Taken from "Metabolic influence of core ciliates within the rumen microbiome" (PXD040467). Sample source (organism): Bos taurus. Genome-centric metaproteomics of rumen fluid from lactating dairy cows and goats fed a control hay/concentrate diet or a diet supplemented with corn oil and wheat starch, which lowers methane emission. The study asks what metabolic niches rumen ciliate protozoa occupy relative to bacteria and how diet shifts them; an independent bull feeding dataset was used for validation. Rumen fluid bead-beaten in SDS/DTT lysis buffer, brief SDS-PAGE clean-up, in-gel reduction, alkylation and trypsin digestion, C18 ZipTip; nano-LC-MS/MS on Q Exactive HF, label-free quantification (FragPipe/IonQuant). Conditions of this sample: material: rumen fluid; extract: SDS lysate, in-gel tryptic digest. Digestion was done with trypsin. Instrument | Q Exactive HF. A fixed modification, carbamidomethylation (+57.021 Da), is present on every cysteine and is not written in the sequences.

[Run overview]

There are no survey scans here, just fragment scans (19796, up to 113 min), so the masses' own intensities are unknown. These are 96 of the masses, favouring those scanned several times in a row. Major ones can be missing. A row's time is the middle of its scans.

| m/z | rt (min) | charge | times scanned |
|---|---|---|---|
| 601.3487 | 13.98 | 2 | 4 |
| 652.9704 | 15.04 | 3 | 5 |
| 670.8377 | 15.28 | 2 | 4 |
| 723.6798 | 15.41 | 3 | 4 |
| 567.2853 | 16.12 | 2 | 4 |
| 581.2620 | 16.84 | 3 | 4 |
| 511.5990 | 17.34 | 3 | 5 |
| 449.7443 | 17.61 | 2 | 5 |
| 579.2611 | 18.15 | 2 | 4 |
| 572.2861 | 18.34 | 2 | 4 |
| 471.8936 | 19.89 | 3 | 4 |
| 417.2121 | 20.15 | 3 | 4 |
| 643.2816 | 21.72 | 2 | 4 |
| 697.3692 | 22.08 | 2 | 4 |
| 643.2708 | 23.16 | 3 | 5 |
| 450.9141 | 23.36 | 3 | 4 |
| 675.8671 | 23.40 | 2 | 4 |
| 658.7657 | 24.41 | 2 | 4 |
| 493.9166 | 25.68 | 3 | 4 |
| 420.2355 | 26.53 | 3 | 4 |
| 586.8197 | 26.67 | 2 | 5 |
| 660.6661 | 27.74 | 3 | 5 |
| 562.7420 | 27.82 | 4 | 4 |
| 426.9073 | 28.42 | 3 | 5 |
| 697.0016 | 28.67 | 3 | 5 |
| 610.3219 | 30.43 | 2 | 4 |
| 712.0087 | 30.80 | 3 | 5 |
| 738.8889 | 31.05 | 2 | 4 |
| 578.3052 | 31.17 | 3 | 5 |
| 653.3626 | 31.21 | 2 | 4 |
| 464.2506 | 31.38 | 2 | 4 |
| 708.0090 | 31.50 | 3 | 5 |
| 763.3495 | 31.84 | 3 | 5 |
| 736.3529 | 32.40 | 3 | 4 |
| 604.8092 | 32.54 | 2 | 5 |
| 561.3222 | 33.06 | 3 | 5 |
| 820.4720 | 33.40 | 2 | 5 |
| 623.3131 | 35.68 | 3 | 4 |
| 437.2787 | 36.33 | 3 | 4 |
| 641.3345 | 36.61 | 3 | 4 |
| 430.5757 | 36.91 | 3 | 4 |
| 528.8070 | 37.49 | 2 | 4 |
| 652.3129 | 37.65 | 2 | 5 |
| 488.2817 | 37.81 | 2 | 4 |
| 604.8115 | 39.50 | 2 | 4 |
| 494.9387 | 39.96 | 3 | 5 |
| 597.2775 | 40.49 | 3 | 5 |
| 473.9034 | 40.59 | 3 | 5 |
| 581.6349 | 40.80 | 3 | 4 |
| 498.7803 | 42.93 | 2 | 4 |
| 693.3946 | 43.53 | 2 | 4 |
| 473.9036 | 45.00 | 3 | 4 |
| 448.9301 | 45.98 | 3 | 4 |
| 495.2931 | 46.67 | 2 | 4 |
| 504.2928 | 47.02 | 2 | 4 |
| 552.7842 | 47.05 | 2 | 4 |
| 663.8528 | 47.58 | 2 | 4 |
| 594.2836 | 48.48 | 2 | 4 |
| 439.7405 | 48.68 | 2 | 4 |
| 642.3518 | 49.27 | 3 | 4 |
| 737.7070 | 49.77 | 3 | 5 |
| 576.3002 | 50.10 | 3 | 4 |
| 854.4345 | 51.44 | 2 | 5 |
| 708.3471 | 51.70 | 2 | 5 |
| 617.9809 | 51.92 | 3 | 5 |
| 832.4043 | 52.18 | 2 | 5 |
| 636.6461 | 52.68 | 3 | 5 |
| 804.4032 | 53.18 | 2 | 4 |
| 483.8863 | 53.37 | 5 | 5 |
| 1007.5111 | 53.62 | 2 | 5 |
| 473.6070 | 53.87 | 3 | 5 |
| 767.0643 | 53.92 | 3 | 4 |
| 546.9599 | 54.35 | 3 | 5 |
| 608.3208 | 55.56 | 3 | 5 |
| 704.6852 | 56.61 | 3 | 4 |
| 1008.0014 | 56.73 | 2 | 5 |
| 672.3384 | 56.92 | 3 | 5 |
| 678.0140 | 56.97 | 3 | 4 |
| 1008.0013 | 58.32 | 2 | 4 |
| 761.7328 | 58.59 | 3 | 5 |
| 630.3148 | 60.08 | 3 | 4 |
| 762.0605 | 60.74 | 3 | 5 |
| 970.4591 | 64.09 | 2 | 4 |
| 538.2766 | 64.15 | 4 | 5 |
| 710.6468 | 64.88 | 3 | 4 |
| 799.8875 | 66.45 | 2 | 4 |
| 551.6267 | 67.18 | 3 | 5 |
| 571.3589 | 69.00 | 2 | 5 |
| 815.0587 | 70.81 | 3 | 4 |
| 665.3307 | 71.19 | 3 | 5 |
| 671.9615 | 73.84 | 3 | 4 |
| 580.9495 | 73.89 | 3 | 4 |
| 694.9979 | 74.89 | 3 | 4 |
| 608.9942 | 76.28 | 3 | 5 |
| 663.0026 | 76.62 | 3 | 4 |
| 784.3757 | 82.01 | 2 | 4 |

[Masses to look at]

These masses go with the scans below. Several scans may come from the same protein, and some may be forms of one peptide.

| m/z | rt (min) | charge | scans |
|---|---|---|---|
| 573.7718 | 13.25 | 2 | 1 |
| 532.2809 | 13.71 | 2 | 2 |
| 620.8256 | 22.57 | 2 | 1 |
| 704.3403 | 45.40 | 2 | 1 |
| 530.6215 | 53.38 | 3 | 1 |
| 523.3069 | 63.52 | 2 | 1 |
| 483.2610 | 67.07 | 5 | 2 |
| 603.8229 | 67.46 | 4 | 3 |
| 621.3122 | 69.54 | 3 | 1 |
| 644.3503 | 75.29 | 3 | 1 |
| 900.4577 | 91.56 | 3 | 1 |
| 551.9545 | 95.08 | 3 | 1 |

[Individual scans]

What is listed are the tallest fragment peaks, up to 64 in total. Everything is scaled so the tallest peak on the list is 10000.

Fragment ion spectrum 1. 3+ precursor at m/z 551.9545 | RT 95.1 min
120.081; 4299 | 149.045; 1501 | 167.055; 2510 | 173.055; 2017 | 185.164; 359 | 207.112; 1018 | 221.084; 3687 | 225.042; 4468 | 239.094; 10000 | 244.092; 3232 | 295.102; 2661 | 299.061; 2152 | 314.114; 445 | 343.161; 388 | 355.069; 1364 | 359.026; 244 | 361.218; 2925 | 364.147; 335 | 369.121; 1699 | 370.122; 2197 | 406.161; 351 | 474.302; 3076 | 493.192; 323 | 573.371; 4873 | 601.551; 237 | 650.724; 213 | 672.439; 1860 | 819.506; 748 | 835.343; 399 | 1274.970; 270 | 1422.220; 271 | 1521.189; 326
Ions assigned: y5+ (573.371), immonium F (120.081), b3+ (244.092), y4+ (474.302), y3+ (361.218), b2+ (173.055), y6+ (672.439), y7+ (819.506), b8+ (835.343), b4+ (343.161), int(FEE) (406.161), int(SFE) (364.147), int(SFEE) (493.192)
Interpretation: DGAVSFEEFVVLVSR
Certainty: very high
Protein: Protein S100-A12 (S100A12, P79105)

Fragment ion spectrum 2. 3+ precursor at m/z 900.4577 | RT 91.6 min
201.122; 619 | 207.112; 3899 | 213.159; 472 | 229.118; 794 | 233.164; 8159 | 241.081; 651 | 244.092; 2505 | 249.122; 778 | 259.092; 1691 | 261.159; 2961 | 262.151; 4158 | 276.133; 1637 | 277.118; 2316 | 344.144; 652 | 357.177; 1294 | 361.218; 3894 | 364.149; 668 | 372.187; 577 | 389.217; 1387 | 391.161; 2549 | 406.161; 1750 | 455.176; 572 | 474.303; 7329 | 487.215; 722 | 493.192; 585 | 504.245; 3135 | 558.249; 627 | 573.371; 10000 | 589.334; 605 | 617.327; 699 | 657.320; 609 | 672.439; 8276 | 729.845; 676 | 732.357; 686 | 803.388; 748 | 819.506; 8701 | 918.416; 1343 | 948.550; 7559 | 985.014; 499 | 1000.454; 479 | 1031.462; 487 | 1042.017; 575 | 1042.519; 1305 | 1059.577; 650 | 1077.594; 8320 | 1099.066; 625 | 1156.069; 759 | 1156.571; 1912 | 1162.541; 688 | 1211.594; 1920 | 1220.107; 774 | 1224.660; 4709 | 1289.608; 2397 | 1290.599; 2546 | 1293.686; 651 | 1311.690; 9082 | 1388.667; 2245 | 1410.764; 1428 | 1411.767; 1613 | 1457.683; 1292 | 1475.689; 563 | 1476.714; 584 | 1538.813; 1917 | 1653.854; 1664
Compared with scan 1, the neutral mass is about 1045.51 Da heavier. Shared peaks include scan 1's y3+, y4+, y5+, y6+ and y7+. Shifted by that mass: scan 1's b3+ to 1289.608 (b12+ here), b4+ to 1388.667 (b13+ here).
Ions assigned: y5+ (573.371), y11+ (1311.690), y7+ (819.506), y9+ (1077.594), y6+ (672.439), a2+ (233.164), y8+ (948.550), y4+ (474.303), y10+ (1224.660), y2+ (262.151), y3+ (361.218), b4+ (504.245), b2+ (261.159), int(FQD) (391.161), int(QD) (244.092), b12+ (1289.608), int(FE) (277.118), b13+ (1388.667), y22-NH3++ (1211.594), y14+ (1538.813), y21++ isotope (1156.571), int(FEE) (406.161), int(EE) (259.092), y15+ (1653.854), int(FQ) (276.133), y12+ isotope (1411.767), y12+ (1410.764), b3+ (389.217), b8+ (918.416), y19++ isotope (1042.519), int(QDL) (357.177), b14-H2O+ (1457.683), int(DL) (229.118), int(FE-CO) (249.122), y22++ (1220.107), y21++ (1156.069), b7+ (803.388), b4-NH3+ (487.215), b5+ (617.327), b6+ (732.357), b14-NH3++ (729.845), int(SFE) (364.149), int(DLD) (344.144), int(EE-H2O) (241.081), y11-H2O+ (1293.686), y9-H2O+ (1059.577), int(DL-CO) (201.122), a5+ (589.334), int(SFEE) (493.192), b3-NH3+ (372.187), y19++ (1042.017), b14+ (1475.689), int(VL) (213.159)
Interpretation: IFQDLDADKDGAVSFEEFVVLVSR
Certainty: very high
Protein: Protein S100-A12 (S100A12, P79105)

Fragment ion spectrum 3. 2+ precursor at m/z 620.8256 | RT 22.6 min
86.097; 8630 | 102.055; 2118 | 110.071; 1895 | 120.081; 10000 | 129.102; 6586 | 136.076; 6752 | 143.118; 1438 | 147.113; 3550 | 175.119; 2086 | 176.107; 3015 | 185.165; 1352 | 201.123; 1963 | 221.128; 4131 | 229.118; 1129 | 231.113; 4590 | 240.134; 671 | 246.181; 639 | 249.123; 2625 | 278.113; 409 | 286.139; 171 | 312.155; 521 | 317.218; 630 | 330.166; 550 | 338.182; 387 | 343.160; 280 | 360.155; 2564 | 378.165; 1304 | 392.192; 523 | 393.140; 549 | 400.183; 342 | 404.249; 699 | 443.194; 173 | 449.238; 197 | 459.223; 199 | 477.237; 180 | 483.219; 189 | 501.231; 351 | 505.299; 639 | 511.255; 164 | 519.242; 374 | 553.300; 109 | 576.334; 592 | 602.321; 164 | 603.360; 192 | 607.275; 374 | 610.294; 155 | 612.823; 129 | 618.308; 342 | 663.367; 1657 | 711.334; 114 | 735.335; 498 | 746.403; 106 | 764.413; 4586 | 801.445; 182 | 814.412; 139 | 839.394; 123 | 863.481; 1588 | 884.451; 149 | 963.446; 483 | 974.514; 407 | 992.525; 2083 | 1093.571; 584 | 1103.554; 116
Ions assigned: immonium F (120.081), immonium L/I (86.097), y1-H2O+ (129.102), b2-H2O+ (231.113), y6+ (764.413), a2+ (221.128), y1+ (147.113), b2+ (249.123), b3-H2O+ (360.155), immonium E (102.055), y8+ (992.525), int(EV-CO) (201.123), y7+ (863.481), b3+ (378.165), int(EV) (229.118), b6-H2O+ (735.335), b8-H2O+ (963.446), y8-H2O+ (974.514), b4-H2O+ (459.223), a4+ (449.238), b4+ (477.237), y6-H2O+ (746.403)
Interpretation: TFEVEFEVLK
Certainty: moderate
Protein: 2'-5' oligoadenylate synthase (OAS1Z, A0AAA9SAL0), if the peptide is right

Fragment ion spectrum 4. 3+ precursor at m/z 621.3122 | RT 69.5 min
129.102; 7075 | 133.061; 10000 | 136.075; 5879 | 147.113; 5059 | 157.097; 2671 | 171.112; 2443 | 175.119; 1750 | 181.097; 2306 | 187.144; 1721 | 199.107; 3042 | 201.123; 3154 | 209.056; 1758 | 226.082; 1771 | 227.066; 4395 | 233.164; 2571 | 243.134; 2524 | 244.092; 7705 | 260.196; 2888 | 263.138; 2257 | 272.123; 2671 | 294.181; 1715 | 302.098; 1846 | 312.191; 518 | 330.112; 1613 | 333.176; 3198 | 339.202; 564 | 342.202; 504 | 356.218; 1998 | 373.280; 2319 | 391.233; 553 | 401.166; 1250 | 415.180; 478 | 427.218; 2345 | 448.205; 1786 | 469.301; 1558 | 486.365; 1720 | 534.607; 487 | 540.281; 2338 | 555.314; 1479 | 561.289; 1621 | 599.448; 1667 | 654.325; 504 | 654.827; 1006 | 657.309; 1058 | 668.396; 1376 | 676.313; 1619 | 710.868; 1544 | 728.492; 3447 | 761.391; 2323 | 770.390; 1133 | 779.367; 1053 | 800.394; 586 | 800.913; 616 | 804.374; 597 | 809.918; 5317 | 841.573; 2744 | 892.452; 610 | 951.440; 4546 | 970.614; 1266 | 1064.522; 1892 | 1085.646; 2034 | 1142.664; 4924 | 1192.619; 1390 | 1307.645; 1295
Ions assigned: b2+ (244.092), y1-H2O+ (129.102), y14++ (809.918), y1+ (147.113), y8+ (951.440), b2-NH3+ (227.066), y3+ (333.176), int(PTID) (427.218), y14+++ (540.281), y13++ (761.391), y9+ (1064.522), int(DAD) (302.098), y4+ (448.205), b2-H2O+ (226.082), int(PTI-H2O) (294.181), y5+ (561.289), y6+ (676.313), y12++ (710.868), int(PTIDK) (555.314), y10+ (1192.619), int(PTIDKI) (668.396), y11+ (1307.645), y14-H2O++ (800.913), y7+ (804.374), int(PTI) (312.191), y11++ (654.325), int(DLDA) (415.180)
Interpretation: DQPTIDKIFQDLDADK
Certainty: very high
Protein: Protein S100-A12 (S100A12, P79105)

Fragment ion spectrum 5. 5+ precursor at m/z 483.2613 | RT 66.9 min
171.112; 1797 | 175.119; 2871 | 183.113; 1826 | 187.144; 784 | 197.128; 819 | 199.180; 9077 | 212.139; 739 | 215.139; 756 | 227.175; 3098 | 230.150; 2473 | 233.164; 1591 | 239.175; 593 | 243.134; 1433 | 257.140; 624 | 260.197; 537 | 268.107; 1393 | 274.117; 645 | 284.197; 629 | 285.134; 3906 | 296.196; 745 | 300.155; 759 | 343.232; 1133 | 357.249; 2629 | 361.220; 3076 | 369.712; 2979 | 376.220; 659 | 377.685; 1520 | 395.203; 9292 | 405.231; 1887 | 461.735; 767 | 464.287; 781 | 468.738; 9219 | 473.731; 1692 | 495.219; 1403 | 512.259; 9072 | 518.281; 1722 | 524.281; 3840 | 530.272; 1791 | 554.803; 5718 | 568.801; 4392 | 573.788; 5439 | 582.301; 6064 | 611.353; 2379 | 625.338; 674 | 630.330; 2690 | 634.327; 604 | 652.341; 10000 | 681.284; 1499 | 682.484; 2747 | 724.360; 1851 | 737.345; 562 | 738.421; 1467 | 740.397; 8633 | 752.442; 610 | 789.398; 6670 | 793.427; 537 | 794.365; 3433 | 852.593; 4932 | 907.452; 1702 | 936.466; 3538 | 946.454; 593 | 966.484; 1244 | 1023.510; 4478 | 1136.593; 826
Ions assigned: y5+ (652.341), y6++ (395.203), y7++ (468.738), int(II-CO) (199.180), b9++ (512.259), y6+ (789.398), y9++ (582.301), y9-NH3++ (573.788), b9+ (1023.510), b10++ (568.801), int(FH) (285.134), y4+ (524.281), y7+ (936.466), int(II) (227.175), y3+ (361.220), y1+ (175.119), b16+++ (630.330), b2+ (230.150), b6+ (724.360), int(GI) (171.112), int(LE) (243.134), int(LEDH) (495.219), b8+ (966.484), b3+ (343.232), b10+ (1136.593), int(LEG) (300.155), int(LE-CO) (215.139), b2-H2O+ (212.139), b11++ (625.338), int(GII) (284.197), int(FH-CO) (257.140), y5-H2O+ (634.327)
Interpretation: TKLEDHLEGIINIFHQYSVR
Certainty: very high
Protein: Protein S100-A12 (S100A12, P79105)

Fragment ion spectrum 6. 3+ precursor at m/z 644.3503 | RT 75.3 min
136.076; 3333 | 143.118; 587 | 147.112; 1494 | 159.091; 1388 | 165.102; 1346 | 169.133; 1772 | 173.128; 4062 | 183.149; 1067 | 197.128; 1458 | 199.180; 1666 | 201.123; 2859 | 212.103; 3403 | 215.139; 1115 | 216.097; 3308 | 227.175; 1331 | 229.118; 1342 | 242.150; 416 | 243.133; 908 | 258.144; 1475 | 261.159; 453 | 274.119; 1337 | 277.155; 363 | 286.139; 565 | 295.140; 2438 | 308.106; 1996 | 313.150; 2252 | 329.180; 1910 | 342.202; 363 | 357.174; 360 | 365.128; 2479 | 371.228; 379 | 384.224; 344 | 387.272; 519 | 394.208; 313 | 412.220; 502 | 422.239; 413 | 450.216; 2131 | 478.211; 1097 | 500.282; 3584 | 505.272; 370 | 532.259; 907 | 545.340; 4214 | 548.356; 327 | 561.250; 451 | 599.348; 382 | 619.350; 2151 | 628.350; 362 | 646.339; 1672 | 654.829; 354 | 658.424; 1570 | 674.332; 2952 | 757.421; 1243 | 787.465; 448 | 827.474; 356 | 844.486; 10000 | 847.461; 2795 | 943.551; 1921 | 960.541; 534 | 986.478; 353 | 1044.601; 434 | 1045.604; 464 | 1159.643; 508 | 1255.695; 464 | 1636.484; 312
Ions assigned: y8+ (844.486), y5+ (545.340), b6+ (674.332), b3+ (365.128), int(PNT-H2O) (295.140), int(PNT) (313.150), y12-H2O++ (619.350), a4+ (450.216), b2+ (308.106), y9+ (943.551), a6+ (646.339), y6+ (658.424), int(TVG) (258.144), b4+ (478.211), int(VGE) (286.139), y3+ (387.272), int(VPNT) (412.220), y10+ isotope (1045.604), y12+ (1255.695), y7+ (787.465), y10+ (1044.601), int(LGTV) (371.228), y12++ (628.350), int(GELG) (357.174), b9+ (986.478)
Interpretation: FCGLPVPNTVGELGTVLR selected as M+2
Certainty: very high
Protein: Myeloperoxidase (MPO, A6QPT4)

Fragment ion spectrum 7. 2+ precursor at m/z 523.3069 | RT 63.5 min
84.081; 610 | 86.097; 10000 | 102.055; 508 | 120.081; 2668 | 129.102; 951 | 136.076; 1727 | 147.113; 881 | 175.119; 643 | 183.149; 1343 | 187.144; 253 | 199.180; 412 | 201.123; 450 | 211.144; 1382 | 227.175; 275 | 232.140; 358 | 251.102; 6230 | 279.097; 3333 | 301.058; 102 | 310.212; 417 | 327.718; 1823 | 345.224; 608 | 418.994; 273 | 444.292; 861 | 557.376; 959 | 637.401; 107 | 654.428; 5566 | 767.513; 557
Ions assigned: immonium L/I (86.097), a2+ (251.102), y6+ (654.428), b2+ (279.097), y6++ (327.718), immonium Y (136.076), int(LP) (211.144), int(LP-CO) (183.149), y5+ (557.376), y4+ (444.292), y1+ (175.119), y3+ (345.224), y7+ (767.513), int(PLV) (310.212), y2+ (232.140), y6-NH3+ (637.401)
Interpretation: DYLPLVLGR
Certainty: very high
Protein: Myeloperoxidase (MPO, A6QPT4)

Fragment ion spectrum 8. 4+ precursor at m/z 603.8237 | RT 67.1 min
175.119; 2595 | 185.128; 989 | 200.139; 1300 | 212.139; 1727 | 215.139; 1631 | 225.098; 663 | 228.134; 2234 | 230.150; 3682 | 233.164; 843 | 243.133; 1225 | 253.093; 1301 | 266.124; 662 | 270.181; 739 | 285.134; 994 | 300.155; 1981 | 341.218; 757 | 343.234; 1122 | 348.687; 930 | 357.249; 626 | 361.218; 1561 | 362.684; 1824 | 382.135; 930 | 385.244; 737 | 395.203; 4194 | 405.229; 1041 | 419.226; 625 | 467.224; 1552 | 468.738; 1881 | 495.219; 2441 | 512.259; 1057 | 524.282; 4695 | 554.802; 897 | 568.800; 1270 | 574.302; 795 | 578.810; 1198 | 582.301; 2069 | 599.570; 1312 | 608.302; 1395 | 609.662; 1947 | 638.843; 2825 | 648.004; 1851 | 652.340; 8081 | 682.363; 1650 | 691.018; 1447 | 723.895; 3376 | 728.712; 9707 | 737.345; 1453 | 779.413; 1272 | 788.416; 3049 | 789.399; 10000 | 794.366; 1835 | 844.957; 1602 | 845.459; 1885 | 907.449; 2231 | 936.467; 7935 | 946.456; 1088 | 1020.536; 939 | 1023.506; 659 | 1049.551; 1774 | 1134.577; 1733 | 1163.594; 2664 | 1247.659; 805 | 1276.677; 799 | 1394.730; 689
The same neutral mass as scan 5, at another charge and at about the same time. The peaks in common include that scan's y3+, y4+, y5+, y6+, y6++, y7+, y7++ and y9++.
Ions assigned: y6+ (789.399), y5+ (652.340), y7+ (936.467), y4+ (524.282), y6++ (395.203), b2+ (230.150), y12++ (723.895), y13++ (788.416), y10++ (638.843), y9+ (1163.594), y1+ (175.119), int(LEDH) (495.219), int(IN) (228.134), y9++ (582.301), int(LEG) (300.155), y14++ isotope (845.459), y7++ (468.738), b6++ (362.684), y8+ (1049.551), b2-H2O+ (212.139), b12++ (682.363), int(LE-CO) (215.139), y14++ (844.957), y3+ (361.218), precursor-NH3++++ (599.570), int(DH) (253.093), int(IN-CO) (200.139), y13-H2O++ (779.413), b10++ (568.800), int(LE) (243.133), b3+ (343.234), b9++ (512.259), int(FH) (285.134), int(EDH) (382.135), y10+ (1276.677), int(IIN) (341.218), int(DH-CO) (225.098), int(HQ) (266.124), b9+ (1023.506), b7++ (419.226)
Interpretation: TKLEDHLEGIINIFHQYSVR
Certainty: very high
Protein: Protein S100-A12 (S100A12, P79105)

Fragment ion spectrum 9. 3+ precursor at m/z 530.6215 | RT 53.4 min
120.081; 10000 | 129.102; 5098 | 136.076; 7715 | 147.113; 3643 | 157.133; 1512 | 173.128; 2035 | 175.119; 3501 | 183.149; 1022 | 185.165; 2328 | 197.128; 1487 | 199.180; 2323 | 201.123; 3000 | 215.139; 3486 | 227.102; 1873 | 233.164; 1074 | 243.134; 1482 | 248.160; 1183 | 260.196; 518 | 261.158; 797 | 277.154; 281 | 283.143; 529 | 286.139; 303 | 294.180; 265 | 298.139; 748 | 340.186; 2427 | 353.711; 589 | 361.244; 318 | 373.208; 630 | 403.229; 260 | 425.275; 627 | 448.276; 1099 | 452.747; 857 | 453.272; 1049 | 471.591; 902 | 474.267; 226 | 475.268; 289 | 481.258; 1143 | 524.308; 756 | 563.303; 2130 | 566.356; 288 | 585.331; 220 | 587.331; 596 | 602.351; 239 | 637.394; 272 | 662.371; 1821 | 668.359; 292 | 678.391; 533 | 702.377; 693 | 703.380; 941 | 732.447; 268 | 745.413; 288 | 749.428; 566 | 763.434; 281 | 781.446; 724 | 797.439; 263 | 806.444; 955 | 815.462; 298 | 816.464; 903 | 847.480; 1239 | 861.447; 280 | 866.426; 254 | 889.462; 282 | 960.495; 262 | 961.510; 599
Ions assigned: y1-H2O+ (129.102), y1+ (147.113), b3+ (340.186), y5+ (563.303), y6+ (662.371), y2+ (248.160), y4+ (448.276), b4+ (453.272), a2+ (183.149), b8+ (781.446), a4+ (425.275), y3+ (361.244), y7-CH4SO+ (745.413), b5+ (566.356), y9-CH4SO+ (889.462), b8-H2O+ (763.434), b6+ (637.394), y10-CH4SO+ (960.495), y8+ (866.426)
Interpretation: IPELLASGM[Oxidation]VDSLTK
Certainty: very high
Protein: Leukocyte elastase inhibitor (SERPINB1, Q1JPB0)

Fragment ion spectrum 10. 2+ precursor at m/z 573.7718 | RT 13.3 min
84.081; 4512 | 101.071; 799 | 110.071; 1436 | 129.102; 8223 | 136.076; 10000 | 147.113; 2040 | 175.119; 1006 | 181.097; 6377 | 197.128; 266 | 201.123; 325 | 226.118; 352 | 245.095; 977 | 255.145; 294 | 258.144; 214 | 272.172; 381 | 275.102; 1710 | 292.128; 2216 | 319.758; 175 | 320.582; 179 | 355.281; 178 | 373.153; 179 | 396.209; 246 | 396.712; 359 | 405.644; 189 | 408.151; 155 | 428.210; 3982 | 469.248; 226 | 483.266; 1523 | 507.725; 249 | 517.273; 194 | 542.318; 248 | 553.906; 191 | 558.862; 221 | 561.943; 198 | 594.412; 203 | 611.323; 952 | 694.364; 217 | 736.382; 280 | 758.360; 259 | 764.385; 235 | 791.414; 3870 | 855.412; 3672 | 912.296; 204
Ions assigned: immonium Y (136.076), y7++ (428.210), y7-CH4SO+ (791.414), y7+ (855.412), b2+ (292.128), b2-NH3+ (275.102), y4+ (483.266), y1+ (175.119), int(PM[Oxidation]) (245.095), y5+ (611.323), immonium Q (101.071), y2+ (272.172), int(QP) (226.118), y2-NH3+ (255.145), y6+ (758.360), y7-CH4SO++ (396.209), y6-CH4SO+ (694.364), int(QPM[Oxidation]) (373.153)
Interpretation: YQPM[Oxidation]QPNPR
Certainty: very high
Protein: Myeloperoxidase (MPO, A6QPT4)

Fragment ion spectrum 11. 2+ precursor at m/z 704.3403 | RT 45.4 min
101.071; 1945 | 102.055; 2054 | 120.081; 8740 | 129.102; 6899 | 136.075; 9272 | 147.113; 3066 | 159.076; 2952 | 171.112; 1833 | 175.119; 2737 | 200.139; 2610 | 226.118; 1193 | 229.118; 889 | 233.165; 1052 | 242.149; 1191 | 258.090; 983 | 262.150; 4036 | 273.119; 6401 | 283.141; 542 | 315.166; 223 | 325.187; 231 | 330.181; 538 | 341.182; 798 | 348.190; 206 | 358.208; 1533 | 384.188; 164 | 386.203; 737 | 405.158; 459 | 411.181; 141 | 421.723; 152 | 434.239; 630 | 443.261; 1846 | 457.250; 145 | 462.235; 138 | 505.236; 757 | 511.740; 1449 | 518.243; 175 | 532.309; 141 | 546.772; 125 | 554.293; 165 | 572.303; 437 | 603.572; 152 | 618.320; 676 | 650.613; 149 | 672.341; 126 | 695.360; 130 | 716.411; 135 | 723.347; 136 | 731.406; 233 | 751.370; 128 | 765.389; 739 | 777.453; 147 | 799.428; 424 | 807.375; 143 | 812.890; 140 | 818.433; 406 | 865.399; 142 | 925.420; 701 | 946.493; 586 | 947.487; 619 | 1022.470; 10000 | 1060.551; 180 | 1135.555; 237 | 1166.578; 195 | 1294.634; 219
Ions assigned: y9+ (1022.470), immonium F (120.081), b3+ (273.119), y2+ (262.150), b2+ (159.076), y1+ (175.119), a4+ (358.208), y9++ (511.740), int(LAG) (242.149), int(PC) (258.090), y5+ (505.236), y7+ (765.389), b4+ (386.203), y8+ (925.420), y6+ (618.320), int(PCF) (405.158), y10+ (1135.555), int(NIP) (325.187), int(IPCF) (518.243)
Interpretation: SANIPCFLAGDSR
Certainty: very high
Protein: Myeloperoxidase (MPO, A6QPT4)

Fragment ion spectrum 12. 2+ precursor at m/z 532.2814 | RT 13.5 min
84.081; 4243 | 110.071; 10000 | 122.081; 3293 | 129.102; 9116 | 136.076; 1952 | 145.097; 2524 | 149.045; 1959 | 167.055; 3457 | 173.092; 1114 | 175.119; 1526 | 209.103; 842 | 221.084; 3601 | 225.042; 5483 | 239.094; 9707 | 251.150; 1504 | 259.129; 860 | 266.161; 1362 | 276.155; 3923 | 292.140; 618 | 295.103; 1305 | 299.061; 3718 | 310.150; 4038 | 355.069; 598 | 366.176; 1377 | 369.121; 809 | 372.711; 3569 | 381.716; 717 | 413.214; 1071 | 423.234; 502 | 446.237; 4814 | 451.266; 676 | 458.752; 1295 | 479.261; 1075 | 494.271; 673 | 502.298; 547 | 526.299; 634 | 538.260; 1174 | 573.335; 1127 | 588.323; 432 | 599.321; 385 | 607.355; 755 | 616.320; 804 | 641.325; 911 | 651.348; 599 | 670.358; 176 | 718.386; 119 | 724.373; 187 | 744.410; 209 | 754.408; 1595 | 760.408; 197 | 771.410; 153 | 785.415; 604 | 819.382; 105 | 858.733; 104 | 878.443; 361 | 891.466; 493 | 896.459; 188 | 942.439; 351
Ions assigned: immonium H (110.071), y7++ (446.237), immonium K-NH3 (84.081), b3+ (310.150), y2+ (276.155), a2+ (145.097), y6+ (754.408), int(HID) (366.176), b8++ (458.752), b5+ (538.260), b2+ (173.092), int(HIDI) (479.261), y3+ (413.214), y5+ (641.325), y2-NH3+ (259.129), int(DIHK) (494.271), y4+ (526.299), b3-H2O+ (292.140), b6+ (651.348), b4+ (423.234), y7+ (891.466)
Interpretation: TAHIDIHKE
Certainty: very high
Protein: Protein S100-A12 (S100A12, P79105)

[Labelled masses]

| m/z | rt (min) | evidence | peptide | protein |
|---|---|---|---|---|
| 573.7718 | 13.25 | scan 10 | YQPM[Oxidation]QPNPR | MPO |
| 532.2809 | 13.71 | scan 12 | TAHIDIHKE | S100A12 |
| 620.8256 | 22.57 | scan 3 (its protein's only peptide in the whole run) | TFEVEFEVLK (uncertain) | OAS1Z, if the peptide is right (rests on one peptide) |
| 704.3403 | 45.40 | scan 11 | SANIPCFLAGDSR | MPO |
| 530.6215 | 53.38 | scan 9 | IPELLASGM[Oxidation]VDSLTK | SERPINB1 |
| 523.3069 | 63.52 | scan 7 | DYLPLVLGR | MPO |
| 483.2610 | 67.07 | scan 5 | TKLEDHLEGIINIFHQYSVR | S100A12 |
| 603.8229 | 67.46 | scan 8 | TKLEDHLEGIINIFHQYSVR | S100A12 |
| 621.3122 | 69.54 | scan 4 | DQPTIDKIFQDLDADK | S100A12 |
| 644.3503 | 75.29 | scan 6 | FCGLPVPNTVGELGTVLR selected as M+2 | MPO |
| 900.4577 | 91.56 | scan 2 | IFQDLDADKDGAVSFEEFVVLVSR | S100A12 |
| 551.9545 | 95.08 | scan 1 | DGAVSFEEFVVLVSR | S100A12 |

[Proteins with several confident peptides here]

- Scans 1, 2, 4, 5, 8 and 12: 5 peptides of Protein S100-A12 (S100A12, P79105). These scans cover residues 2-21, 50-80 and 84-92 of its 92 residues.
- Scans 6, 7, 10 and 11: 4 peptides of Myeloperoxidase (MPO, A6QPT4). These scans cover residues 367-379, 435-443, 490-498 and 579-596 of its 719 residues.